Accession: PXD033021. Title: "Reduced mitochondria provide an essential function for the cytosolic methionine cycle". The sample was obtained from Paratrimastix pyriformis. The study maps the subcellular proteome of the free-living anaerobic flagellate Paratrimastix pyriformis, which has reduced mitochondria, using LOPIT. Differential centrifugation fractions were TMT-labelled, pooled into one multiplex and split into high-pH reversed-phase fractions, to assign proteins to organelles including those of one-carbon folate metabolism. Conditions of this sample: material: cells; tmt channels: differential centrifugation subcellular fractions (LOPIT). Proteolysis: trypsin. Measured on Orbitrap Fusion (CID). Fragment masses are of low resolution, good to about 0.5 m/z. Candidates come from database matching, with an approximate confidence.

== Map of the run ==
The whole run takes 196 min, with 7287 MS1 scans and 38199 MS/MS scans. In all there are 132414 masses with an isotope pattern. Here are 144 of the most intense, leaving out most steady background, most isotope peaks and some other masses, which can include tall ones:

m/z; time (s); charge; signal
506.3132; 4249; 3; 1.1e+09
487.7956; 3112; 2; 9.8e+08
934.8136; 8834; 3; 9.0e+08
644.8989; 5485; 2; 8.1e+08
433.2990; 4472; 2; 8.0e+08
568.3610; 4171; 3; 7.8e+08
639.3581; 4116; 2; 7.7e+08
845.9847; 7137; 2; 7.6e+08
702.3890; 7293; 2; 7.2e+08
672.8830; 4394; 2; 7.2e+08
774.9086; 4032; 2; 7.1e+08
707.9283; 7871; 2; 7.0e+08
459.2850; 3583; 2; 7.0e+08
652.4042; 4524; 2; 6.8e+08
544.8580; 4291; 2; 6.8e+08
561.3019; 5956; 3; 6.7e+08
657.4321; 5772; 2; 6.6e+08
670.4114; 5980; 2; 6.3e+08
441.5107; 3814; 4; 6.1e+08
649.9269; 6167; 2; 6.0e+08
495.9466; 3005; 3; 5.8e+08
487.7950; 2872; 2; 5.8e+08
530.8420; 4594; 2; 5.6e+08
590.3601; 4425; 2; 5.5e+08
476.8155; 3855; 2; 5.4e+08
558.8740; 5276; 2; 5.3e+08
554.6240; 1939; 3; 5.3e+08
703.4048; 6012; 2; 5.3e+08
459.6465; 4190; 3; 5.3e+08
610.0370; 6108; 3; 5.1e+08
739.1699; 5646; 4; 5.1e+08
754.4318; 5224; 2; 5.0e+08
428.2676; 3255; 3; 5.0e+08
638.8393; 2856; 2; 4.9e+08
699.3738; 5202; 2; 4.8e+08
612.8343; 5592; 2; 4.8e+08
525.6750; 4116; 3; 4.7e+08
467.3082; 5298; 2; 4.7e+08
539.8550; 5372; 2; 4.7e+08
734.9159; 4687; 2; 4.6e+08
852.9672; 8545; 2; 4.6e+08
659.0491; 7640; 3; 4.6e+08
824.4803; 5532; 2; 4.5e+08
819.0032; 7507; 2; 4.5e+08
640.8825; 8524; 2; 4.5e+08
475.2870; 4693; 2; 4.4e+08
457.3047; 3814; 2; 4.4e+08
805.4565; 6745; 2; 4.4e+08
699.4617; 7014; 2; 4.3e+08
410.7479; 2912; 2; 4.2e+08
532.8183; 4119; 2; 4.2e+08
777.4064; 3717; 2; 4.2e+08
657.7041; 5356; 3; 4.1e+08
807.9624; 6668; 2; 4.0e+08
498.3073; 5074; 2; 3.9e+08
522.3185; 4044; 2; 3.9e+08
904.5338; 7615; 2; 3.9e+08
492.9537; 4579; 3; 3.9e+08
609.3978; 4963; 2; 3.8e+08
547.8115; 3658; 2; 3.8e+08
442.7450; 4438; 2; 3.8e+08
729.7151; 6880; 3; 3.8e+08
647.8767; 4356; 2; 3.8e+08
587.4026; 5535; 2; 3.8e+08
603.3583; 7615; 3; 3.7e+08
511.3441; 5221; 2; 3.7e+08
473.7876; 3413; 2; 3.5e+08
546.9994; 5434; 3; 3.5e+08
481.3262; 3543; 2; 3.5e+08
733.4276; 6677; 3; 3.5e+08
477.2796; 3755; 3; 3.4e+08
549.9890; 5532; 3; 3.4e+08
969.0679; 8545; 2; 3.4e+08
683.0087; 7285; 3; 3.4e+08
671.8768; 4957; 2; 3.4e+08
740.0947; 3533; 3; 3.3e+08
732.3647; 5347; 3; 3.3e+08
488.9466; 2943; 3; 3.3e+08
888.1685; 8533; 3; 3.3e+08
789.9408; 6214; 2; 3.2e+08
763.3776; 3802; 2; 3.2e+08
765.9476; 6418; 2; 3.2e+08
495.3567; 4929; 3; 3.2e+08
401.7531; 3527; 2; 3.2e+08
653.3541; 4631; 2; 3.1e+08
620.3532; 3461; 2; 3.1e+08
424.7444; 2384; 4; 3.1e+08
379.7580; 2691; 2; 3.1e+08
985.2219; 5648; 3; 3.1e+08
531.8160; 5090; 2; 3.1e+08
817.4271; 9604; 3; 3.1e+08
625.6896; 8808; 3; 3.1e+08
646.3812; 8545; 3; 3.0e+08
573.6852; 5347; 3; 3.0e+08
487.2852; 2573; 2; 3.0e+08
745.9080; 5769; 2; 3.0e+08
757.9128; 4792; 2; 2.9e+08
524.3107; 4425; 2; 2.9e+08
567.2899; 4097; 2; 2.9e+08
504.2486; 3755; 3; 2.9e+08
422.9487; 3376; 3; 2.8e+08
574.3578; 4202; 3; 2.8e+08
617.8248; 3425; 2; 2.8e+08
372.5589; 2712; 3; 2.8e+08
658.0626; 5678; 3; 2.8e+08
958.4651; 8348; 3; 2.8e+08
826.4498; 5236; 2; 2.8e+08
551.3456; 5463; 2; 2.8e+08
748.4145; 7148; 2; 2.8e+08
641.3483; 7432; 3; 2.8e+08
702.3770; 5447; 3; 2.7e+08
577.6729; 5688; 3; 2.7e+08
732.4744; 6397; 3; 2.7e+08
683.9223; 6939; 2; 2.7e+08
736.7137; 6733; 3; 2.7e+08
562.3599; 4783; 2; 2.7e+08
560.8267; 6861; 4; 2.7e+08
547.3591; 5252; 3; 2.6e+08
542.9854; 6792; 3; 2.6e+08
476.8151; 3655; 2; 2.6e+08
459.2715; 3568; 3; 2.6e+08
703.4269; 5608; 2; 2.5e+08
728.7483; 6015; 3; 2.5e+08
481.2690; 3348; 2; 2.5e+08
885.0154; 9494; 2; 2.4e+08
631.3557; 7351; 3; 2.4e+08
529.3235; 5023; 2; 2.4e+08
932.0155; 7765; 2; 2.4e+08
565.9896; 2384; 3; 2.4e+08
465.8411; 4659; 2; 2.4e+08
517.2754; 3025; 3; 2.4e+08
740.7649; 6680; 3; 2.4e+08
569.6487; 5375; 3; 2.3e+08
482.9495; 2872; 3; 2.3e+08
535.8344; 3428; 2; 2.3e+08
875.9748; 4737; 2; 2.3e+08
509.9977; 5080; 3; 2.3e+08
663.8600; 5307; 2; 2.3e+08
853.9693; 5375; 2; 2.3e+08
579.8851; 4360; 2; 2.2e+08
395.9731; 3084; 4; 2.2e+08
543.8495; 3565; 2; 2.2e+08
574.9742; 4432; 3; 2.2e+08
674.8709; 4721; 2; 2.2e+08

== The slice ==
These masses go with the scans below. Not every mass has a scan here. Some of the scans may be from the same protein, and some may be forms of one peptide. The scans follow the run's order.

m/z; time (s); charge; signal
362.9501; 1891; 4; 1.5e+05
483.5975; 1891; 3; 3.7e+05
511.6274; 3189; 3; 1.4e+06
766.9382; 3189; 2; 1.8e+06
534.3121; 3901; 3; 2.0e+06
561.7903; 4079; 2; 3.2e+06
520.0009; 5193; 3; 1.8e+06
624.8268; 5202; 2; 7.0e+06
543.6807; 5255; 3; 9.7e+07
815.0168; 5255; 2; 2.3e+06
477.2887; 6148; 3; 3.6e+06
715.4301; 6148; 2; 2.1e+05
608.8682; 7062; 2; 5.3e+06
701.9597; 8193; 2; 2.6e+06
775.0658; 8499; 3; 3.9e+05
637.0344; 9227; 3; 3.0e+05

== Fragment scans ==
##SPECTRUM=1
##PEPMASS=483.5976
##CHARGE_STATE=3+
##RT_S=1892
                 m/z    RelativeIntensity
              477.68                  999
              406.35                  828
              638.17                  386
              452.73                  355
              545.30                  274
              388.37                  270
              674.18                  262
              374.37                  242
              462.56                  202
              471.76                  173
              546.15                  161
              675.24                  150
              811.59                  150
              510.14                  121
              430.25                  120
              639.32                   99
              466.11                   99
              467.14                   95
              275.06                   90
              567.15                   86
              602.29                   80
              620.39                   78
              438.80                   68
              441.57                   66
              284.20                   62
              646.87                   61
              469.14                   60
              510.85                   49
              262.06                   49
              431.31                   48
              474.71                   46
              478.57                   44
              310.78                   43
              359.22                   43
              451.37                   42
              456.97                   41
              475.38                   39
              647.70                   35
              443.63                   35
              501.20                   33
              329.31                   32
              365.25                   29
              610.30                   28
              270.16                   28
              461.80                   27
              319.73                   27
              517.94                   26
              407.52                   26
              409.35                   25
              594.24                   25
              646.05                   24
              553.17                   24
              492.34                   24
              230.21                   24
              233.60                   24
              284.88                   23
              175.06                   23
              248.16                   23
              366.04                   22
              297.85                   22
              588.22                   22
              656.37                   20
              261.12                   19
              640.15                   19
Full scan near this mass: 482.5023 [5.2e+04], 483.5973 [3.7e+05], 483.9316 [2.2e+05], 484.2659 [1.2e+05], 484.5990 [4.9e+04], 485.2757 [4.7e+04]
Putative peptide: [TMT6plex]-VHTAHEDAIAR
Assignment confidence: near certain
Alternatives: -
Protein: Uncharacterized protein (PAPYR_921, A0ABQ8UT47)
Ions assigned:
477.68: prec-H2O+++
406.35: y(7)++
638.17: b(4) or b(10)++
452.73: b(6)++
545.30: y(5)
388.37: b(5)++
674.18: y(6)
374.37: y(10)+++
675.24: y(6) M+1
510.14: b(7)++
430.25: y(4)
466.11: b(2)
567.15: b(3)
441.57: y(8)++
431.31: y(4) M+1
359.22: y(3)
175.06: y(1)

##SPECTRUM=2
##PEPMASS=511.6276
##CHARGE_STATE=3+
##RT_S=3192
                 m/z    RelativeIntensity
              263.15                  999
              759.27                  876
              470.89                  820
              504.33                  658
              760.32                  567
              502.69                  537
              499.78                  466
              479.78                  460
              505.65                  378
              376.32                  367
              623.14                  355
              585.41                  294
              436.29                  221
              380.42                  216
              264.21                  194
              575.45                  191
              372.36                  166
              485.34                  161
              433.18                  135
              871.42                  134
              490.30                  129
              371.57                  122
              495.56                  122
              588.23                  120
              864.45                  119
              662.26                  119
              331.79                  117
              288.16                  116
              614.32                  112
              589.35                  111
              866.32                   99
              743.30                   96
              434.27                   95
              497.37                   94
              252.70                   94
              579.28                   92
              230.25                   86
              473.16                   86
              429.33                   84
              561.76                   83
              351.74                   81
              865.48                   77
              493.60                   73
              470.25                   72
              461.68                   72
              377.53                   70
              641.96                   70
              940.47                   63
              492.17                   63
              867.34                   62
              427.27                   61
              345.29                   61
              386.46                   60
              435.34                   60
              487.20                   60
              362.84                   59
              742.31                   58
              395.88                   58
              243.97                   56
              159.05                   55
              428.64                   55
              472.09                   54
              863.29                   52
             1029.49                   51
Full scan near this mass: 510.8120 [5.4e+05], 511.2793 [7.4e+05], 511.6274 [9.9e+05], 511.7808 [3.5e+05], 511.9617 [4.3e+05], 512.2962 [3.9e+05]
Putative peptide: [TMT6plex]-GVVEEQSAQK[TMT6plex]
Assignment confidence: near certain
Alternatives: -
Protein: Replication factor C subunit 3 (PAPYR_2522, A0ABQ8URC9)
Ions assigned:
470.89: b(7)-H2O++
504.33: y(2)
479.78: b(7)++
505.65: prec-H2O+++
376.32: y(1)
436.29: b(6)++
575.45: y(3)
372.36: b(5)++
485.34: b(3)
871.42: b(6)
331.79: y(4)++
288.16: y(3)++
614.32: b(4)
743.30: b(5)
252.70: y(2)++
579.28: b(9)++
940.47: b(7)-H2O
427.27: b(6)-H2O++
395.88: y(5)++
1029.49: b(8)

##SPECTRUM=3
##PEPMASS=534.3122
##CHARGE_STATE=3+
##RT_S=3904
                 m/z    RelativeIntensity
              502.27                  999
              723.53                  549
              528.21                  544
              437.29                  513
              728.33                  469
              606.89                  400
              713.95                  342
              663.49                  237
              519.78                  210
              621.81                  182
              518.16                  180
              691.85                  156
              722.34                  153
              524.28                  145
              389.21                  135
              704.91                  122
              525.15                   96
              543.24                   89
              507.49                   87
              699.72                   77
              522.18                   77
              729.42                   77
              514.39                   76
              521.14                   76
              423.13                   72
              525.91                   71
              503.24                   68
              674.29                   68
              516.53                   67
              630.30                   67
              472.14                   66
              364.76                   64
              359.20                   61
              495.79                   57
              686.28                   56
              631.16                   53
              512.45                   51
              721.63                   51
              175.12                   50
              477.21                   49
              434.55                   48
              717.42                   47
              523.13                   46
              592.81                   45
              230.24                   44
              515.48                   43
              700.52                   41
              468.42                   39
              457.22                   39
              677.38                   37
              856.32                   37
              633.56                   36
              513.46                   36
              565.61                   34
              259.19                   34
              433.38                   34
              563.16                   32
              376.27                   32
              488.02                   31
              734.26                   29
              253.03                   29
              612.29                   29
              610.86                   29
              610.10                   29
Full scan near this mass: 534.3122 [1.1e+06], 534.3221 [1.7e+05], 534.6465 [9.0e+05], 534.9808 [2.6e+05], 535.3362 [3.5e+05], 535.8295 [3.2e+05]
Putative peptide: [TMT6plex]-EIASSRPLEITR
Assignment confidence: near certain
Alternatives: -
Protein: Replication factor C subunit 3 (PAPYR_2522, A0ABQ8URC9)
Ions assigned:
528.21: prec-H2O+++
437.29: b(6)++
728.33: y(6)
606.89: b(9)++
713.95: b(11)++
663.49: b(10)++
621.81: y(11)++
518.16: y(4)
389.21: y(3)
704.91: b(11)-H2O++
543.24: b(3)
729.42: y(6) M+1
630.30: b(4)
472.14: b(2)
364.76: y(6)++
359.20: b(1)
175.12: y(1)
717.42: b(5)
612.29: b(4)-H2O

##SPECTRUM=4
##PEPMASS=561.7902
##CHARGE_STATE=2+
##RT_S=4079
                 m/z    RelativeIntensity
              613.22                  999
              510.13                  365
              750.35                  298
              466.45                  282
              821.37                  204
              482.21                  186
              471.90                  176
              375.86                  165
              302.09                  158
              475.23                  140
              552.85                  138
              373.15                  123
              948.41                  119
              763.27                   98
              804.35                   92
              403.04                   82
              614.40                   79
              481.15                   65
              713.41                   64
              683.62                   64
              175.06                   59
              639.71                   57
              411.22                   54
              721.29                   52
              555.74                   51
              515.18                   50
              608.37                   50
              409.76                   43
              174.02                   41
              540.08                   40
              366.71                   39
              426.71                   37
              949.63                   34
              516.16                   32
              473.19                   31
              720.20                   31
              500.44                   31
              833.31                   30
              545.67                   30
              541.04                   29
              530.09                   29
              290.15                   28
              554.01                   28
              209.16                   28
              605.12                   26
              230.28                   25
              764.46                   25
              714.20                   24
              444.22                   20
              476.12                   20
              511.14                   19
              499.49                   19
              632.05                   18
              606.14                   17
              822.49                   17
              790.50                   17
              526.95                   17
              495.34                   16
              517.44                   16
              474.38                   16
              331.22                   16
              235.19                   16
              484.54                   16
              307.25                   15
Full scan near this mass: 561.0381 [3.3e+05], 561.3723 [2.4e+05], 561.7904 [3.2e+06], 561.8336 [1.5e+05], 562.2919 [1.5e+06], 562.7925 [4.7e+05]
Putative peptide: [Acetyl]-MQAHPLLDR
Assignment confidence: near certain
Alternatives: -
Protein: Cysteine desulfurase (PAPYR_6160, A0ABQ8UIG4)
Ions assigned:
613.22: y(5)
510.13: b(4)
750.35: y(6)
821.37: y(7)
482.21: a(4)
375.86: y(6)++
302.09: b(2)
475.23: y(8)++
552.85: prec-H2O++
373.15: b(3)
948.41: b(8)
804.35: y(7)-NH3
403.04: y(3)
614.40: y(5) M+1
175.06: y(1)
411.22: y(7)++
174.02: b(1)
720.20: b(6)
833.31: b(7)
290.15: y(2)
511.14: b(4) M+1
822.49: y(7) M+1

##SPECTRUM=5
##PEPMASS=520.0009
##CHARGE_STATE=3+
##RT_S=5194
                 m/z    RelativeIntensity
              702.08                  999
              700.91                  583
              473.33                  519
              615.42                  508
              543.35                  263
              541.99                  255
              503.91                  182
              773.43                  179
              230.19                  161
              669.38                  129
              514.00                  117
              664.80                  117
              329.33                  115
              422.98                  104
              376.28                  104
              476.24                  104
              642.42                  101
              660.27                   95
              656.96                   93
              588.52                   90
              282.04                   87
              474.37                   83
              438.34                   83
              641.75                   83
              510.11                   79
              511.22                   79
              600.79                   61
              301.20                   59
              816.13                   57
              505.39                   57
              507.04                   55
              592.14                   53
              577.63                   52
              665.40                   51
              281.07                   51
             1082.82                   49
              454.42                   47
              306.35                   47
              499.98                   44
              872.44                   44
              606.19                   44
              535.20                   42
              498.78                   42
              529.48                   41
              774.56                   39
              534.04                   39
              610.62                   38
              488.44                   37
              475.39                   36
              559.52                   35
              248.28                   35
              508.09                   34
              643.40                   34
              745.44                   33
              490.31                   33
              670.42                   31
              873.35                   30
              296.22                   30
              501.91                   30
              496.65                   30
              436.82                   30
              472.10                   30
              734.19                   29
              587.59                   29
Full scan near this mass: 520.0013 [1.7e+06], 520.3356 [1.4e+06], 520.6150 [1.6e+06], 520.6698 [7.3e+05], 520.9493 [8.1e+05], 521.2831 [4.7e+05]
Putative peptide: [TMT6plex]-VFPSIVGRPK[TMT6plex]
Assignment confidence: near certain
Alternatives: -
Protein: Actin 2 (PAPYR_5869, A0ABQ8UGT6)
Ions assigned:
473.33: y(2)
615.42: y(9)++
543.35: b(8)++
541.99: y(8)++
773.43: b(5)
669.38: y(4)-NH3
514.00: prec-H2O+++
329.33: b(1) or y(7)+++
376.28: y(1)
476.24: b(2)
642.42: b(4)-H2O
660.27: b(4)
474.37: y(2) M+1
301.20: a(1)
872.44: b(6)
774.56: b(5) M+1
643.40: b(4)-H2O M+1
670.42: y(4)-NH3 M+1
873.35: b(6) M+1
436.82: b(6)++

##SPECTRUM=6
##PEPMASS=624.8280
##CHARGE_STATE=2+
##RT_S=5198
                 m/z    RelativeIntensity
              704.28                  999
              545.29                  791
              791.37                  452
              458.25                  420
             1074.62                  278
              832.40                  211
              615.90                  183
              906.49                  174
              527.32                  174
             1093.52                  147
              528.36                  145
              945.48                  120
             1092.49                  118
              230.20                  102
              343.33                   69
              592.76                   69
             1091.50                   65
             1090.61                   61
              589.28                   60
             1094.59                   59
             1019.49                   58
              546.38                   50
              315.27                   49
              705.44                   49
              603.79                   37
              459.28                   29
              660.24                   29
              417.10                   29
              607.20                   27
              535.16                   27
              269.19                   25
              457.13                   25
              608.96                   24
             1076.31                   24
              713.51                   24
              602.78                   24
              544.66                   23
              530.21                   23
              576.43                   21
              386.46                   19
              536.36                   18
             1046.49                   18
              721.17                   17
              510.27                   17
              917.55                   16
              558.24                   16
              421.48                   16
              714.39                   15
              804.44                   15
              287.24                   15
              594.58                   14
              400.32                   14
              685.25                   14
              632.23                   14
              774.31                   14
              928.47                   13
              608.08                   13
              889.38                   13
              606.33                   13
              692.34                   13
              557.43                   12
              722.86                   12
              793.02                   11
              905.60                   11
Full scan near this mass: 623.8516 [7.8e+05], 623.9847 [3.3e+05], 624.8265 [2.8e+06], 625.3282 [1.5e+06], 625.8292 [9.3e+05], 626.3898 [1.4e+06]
Putative peptide: [TMT6plex]-IDMDQLER
Assignment confidence: near certain
Alternatives: -
Protein: Cysteine desulfurase (PAPYR_6160, A0ABQ8UIG4)
Ions assigned:
704.28: b(4)
545.29: y(4)
791.37: y(6)
458.25: b(2)
1074.62: b(7)
832.40: b(5)
615.90: prec-H2O++
906.49: y(7)
527.32: y(4)-H2O
945.48: b(6)
343.33: b(1)
589.28: b(3)
546.38: y(4) M+1
315.27: a(1)
705.44: b(4) M+1
459.28: b(2) M+1
660.24: y(5)
417.10: y(3)

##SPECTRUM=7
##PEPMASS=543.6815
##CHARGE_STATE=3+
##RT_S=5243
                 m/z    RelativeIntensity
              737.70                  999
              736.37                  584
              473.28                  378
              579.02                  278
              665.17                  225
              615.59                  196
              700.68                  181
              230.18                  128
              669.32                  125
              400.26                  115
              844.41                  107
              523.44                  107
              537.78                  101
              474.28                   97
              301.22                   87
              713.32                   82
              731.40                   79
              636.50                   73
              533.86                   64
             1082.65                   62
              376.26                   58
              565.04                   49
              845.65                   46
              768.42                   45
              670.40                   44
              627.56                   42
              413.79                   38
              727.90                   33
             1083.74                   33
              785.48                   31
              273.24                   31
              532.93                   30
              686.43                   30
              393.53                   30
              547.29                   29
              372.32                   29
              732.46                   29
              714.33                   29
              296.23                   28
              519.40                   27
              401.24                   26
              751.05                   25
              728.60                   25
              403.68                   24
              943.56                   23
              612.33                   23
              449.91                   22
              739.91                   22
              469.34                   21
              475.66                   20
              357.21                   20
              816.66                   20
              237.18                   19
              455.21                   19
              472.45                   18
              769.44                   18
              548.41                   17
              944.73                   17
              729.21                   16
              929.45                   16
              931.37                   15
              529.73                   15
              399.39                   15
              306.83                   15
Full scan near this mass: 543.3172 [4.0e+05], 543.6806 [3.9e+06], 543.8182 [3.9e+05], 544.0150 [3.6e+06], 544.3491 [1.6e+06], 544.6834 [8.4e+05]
Relative to scan 5, this peptide measures about 71.04 Da heavier. Shared peaks include that scan's y(1), y(2) and y(9)++. Moved by the same mass, divided by the ion's charge: that scan's b(2) to 547.29 (b(3) here), b(4) to 731.40 (b(5) here), b(5) to 844.41 (b(6) here), b(6) to 943.56 (b(7) here), b(8)++ to 579.02 (b(9)++ here).
Putative peptide: [TMT6plex]-AVFPSIVGRPK[TMT6plex]
Assignment confidence: near certain
Alternatives: -
Protein: Actin 2 (PAPYR_5869, A0ABQ8UGT6)
Ions assigned:
473.28: y(2)
579.02: b(9)++
665.17: y(10)++
615.59: y(9)++
669.32: y(4)-NH3
400.26: b(2)
844.41: b(6)
537.78: prec-H2O+++
474.28: y(2) M+1
301.22: b(1)
713.32: b(5)-H2O
731.40: b(5)
1082.65: y(8)
376.26: y(1)
670.40: y(4)-NH3 M+1
627.56: b(10)++
413.79: b(6)-H2O++
1083.74: y(8) M+1
785.48: y(5)
273.24: a(1)
686.43: y(4)
547.29: b(3)
372.32: a(2)
732.46: b(5) M+1
714.33: b(5)-H2O M+1
519.40: a(3)
401.24: b(2) M+1
943.56: b(7)
612.33: y(3)-NH3
449.91: y(6)++
357.21: b(5)-H2O++
944.73: b(7) M+1

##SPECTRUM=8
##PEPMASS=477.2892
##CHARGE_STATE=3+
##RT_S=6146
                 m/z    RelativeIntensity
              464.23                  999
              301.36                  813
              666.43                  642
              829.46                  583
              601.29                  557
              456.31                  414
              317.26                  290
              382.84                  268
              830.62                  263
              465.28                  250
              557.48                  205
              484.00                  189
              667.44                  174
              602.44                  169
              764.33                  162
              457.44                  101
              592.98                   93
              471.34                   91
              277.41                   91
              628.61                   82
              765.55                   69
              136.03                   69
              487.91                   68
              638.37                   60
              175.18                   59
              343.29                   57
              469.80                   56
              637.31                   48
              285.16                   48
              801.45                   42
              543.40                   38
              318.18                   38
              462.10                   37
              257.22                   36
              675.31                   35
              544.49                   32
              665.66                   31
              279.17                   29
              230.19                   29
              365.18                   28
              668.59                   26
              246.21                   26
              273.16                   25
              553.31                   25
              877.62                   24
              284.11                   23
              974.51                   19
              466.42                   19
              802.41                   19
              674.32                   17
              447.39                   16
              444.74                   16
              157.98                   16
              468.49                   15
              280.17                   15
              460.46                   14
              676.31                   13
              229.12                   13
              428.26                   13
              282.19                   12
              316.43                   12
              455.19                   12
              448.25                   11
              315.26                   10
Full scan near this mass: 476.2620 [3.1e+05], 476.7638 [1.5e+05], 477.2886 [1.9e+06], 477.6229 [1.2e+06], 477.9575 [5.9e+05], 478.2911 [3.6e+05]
Putative peptide: [TMT6plex]-LLPLYHFAAR
Assignment confidence: near certain
Alternatives: -
Protein: Cysteine desulfurase (PAPYR_6160, A0ABQ8UIG4)
Ions assigned:
464.23: y(4)
301.36: y(5)++
666.43: b(4)
829.46: b(5)
601.29: y(5)
456.31: b(2)
317.26: y(3)
382.84: y(6)++
830.62: b(5) M+1
465.28: y(4) M+1
557.48: b(7)++
484.00: b(6)++
667.44: b(4) M+1
602.44: y(5) M+1
764.33: y(6)
457.44: b(2) M+1
592.98: b(8)++
471.34: prec-H2O+++
277.41: b(3)++
628.61: b(9)++
136.03: Y immonium
487.91: y(8)++
175.18: y(1)
343.29: b(1)
246.21: y(2)
553.31: b(3)
974.51: y(8)

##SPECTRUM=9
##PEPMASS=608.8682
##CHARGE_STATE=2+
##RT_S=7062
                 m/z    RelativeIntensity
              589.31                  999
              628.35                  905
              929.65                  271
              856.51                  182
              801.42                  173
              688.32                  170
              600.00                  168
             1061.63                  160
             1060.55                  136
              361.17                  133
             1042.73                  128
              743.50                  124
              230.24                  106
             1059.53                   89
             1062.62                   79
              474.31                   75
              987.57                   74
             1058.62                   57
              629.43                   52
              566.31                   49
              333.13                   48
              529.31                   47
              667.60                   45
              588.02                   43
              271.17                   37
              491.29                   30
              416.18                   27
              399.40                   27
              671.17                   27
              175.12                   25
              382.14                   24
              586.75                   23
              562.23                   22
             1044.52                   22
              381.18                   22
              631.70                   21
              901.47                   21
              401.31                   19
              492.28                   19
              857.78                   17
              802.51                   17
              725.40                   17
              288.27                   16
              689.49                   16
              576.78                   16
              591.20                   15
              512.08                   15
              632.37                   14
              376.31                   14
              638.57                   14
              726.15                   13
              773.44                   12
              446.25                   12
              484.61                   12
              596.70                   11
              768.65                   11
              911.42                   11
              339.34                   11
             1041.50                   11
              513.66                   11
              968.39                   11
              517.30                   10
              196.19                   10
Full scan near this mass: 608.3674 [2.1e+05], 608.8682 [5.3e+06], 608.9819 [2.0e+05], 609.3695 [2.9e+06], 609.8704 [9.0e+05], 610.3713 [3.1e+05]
Putative peptide: [TMT6plex]-MIDVLQLR
Assignment confidence: near certain
Alternatives: -
Protein: Cysteine desulfurase (PAPYR_6160, A0ABQ8UIG4)
Ions assigned:
589.31: b(3)
628.35: y(5)
929.65: b(6)
856.51: y(7)
801.42: b(5)
688.32: b(4)
600.00: prec-H2O++
361.17: b(1)
1042.73: b(7)
743.50: y(6)
474.31: b(2)
629.43: y(5) M+1
333.13: a(1)
529.31: y(4)
271.17: y(2)-NH3
416.18: y(3)
175.12: y(1)
901.47: a(6)
802.51: b(5) M+1
689.49: b(4) M+1

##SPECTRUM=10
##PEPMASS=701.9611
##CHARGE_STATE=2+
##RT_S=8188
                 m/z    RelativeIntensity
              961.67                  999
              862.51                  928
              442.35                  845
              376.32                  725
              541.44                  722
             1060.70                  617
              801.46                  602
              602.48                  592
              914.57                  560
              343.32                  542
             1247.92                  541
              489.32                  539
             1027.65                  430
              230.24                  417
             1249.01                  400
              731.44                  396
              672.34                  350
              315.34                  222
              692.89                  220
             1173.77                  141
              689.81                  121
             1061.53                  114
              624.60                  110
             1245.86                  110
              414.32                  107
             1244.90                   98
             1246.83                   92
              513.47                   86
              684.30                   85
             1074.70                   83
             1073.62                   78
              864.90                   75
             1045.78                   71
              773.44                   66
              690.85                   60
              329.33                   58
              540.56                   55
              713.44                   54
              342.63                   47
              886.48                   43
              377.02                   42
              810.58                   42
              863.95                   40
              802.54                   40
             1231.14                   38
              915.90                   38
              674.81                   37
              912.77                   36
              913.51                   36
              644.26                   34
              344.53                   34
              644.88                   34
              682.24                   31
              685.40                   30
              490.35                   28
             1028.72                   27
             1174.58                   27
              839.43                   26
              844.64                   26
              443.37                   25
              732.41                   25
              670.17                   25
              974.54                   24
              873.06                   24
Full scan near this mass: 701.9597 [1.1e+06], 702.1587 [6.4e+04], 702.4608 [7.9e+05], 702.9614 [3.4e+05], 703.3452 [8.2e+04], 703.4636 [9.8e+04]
Putative peptide: [TMT6plex]-LVVMELIK[TMT6plex]
Assignment confidence: near certain
Alternatives: -
Protein: Replication factor C subunit 3 (PAPYR_2522, A0ABQ8URC9)
Ions assigned:
961.67: y(6)
862.51: y(5)
442.35: b(2)
376.32: y(1)
541.44: b(3)
1060.70: y(7)
801.46: b(5)
602.48: y(3)
914.57: b(6)
343.32: b(1)
489.32: y(2)
1027.65: b(7)
731.44: y(4)
672.34: b(4)
315.34: a(1)
692.89: prec-H2O++
1061.53: y(7) M+1
414.32: a(2)
513.47: a(3)
713.44: y(4)-H2O
802.54: b(5) M+1
490.35: y(2) M+1
1028.72: b(7) M+1
844.64: y(5)-H2O
443.37: b(2) M+1
732.41: y(4) M+1

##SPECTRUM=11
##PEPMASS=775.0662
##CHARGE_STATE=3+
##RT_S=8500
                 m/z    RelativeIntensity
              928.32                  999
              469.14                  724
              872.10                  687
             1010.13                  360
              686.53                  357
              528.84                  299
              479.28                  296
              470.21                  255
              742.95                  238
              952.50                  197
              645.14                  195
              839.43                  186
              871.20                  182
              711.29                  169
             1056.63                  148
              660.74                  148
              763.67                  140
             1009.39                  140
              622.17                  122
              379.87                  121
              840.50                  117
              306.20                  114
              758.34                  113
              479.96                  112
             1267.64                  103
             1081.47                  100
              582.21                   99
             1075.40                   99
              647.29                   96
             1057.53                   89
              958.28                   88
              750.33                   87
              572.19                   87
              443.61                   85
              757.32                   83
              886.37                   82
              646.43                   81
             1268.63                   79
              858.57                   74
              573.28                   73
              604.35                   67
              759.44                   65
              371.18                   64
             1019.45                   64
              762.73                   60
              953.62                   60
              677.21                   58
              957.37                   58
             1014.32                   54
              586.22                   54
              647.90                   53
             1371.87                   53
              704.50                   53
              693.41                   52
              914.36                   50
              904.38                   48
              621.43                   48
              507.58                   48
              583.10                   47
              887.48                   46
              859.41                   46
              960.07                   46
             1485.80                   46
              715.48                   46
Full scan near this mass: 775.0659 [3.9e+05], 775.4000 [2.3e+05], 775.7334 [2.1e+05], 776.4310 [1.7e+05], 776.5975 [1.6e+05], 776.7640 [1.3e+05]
Putative peptide: [TMT6plex]-NTAEIQAVDAEIQELYMR
Assignment confidence: near certain
Alternatives: -
Protein: Uncharacterized protein (PAPYR_921, A0ABQ8UT47)
Ions assigned:
928.32: b(15)++
469.14: y(3)
686.53: b(11)++
528.84: b(8)++
479.28: b(7)++
470.21: y(3) M+1
742.95: b(12)++
952.50: y(7)
839.43: y(6)
711.29: y(5)
1056.63: b(8)
1009.39: b(16)++
622.17: b(10)++
379.87: b(5)++
840.50: y(6) M+1
306.20: y(2)
758.34: b(5)
1267.64: y(10)
1081.47: y(8)
582.21: y(4)
1075.40: b(17)++
1057.53: b(8) M+1
886.37: b(6)
1268.63: y(10) M+1
858.57: a(6)
759.44: b(5) M+1
953.62: y(7) M+1
1371.87: b(11)
693.41: y(5)-H2O
904.38: y(15)++
583.10: y(4) M+1
887.48: b(6) M+1

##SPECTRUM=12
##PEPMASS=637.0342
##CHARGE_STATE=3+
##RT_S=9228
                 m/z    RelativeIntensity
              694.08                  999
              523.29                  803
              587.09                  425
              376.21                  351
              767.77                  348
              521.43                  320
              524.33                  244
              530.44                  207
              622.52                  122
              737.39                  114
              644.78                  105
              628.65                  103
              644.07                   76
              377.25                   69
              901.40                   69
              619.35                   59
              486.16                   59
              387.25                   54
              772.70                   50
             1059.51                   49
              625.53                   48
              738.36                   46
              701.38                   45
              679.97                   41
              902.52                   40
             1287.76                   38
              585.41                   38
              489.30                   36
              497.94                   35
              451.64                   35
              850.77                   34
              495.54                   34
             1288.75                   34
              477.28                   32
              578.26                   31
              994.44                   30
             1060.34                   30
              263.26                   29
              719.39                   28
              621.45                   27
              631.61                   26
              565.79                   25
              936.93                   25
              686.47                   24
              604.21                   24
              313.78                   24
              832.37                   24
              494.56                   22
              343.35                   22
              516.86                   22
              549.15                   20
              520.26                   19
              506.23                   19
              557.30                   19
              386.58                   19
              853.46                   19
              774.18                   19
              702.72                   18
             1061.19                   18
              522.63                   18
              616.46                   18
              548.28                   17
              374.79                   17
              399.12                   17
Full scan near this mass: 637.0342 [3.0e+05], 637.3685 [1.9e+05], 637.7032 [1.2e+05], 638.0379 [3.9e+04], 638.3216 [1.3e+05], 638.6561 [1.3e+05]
Putative peptide: [TMT6plex]-LLGGMAESALDVFK[TMT6plex]
Assignment confidence: near certain
Alternatives: -
Protein: Uncharacterized protein (PAPYR_921, A0ABQ8UT47)
Ions assigned:
694.08: b(12)++
523.29: y(2)
587.09: b(10)++
376.21: y(1)
767.77: b(13)++
521.43: b(9)-H2O++
524.33: y(2) M+1
530.44: b(9)++
622.52: y(3)
737.39: y(4)
644.78: b(11)++
377.25: y(1) M+1
901.40: b(7)
1059.51: b(9)
738.36: y(4) M+1
701.38: b(5)
902.52: b(7) M+1
1287.76: b(11)
1288.75: b(11) M+1
1060.34: b(9) M+1
719.39: y(4)-H2O
832.37: y(5)-H2O
343.35: b(1)

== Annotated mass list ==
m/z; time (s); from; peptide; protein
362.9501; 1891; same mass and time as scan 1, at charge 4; [TMT6plex]-VHTAHEDAIAR; Uncharacterized protein (A0ABQ8UT47)
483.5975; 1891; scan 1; [TMT6plex]-VHTAHEDAIAR; Uncharacterized protein (A0ABQ8UT47)
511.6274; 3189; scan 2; [TMT6plex]-GVVEEQSAQK[TMT6plex]; Replication factor C subunit 3 (A0ABQ8URC9)
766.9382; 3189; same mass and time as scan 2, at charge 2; [TMT6plex]-GVVEEQSAQK[TMT6plex]; Replication factor C subunit 3 (A0ABQ8URC9)
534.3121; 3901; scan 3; [TMT6plex]-EIASSRPLEITR; Replication factor C subunit 3 (A0ABQ8URC9)
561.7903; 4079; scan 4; [Acetyl]-MQAHPLLDR; Cysteine desulfurase (A0ABQ8UIG4)
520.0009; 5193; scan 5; [TMT6plex]-VFPSIVGRPK[TMT6plex]; Actin 2 (A0ABQ8UGT6)
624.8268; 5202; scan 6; [TMT6plex]-IDMDQLER; Cysteine desulfurase (A0ABQ8UIG4)
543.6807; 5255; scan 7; [TMT6plex]-AVFPSIVGRPK[TMT6plex]; Actin 2 (A0ABQ8UGT6)
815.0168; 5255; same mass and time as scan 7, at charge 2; [TMT6plex]-AVFPSIVGRPK[TMT6plex]; Actin 2 (A0ABQ8UGT6)
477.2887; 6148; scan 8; [TMT6plex]-LLPLYHFAAR; Cysteine desulfurase (A0ABQ8UIG4)
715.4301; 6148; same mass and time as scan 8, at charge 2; [TMT6plex]-LLPLYHFAAR; Cysteine desulfurase (A0ABQ8UIG4)
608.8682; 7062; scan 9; [TMT6plex]-MIDVLQLR; Cysteine desulfurase (A0ABQ8UIG4)
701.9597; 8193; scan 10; [TMT6plex]-LVVMELIK[TMT6plex]; Replication factor C subunit 3 (A0ABQ8URC9)
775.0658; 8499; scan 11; [TMT6plex]-NTAEIQAVDAEIQELYMR; Uncharacterized protein (A0ABQ8UT47)
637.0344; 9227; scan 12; [TMT6plex]-LLGGMAESALDVFK[TMT6plex]; Uncharacterized protein (A0ABQ8UT47)

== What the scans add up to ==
- Scans 1, 11 and 12: 3 peptides of Uncharacterized protein (PAPYR_921, A0ABQ8UT47). These scans cover residues 567-577, 776-789 and 986-1003 of its 1983 residues.
- Scans 2, 3 and 10: 3 peptides of Replication factor C subunit 3 (PAPYR_2522, A0ABQ8URC9). These scans cover residues 106-125 and 272-281 of its 364 residues.
- Scans 4, 6, 8 and 9: 4 peptides of Cysteine desulfurase (PAPYR_6160, A0ABQ8UIG4). These scans cover residues 1-9, 131-138, 187-194 and 561-570 of its 590 residues.
- Scans 5 and 7: 2 peptides of Actin 2 (PAPYR_5869, A0ABQ8UGT6). These scans cover residues 116-126 of its 462 residues.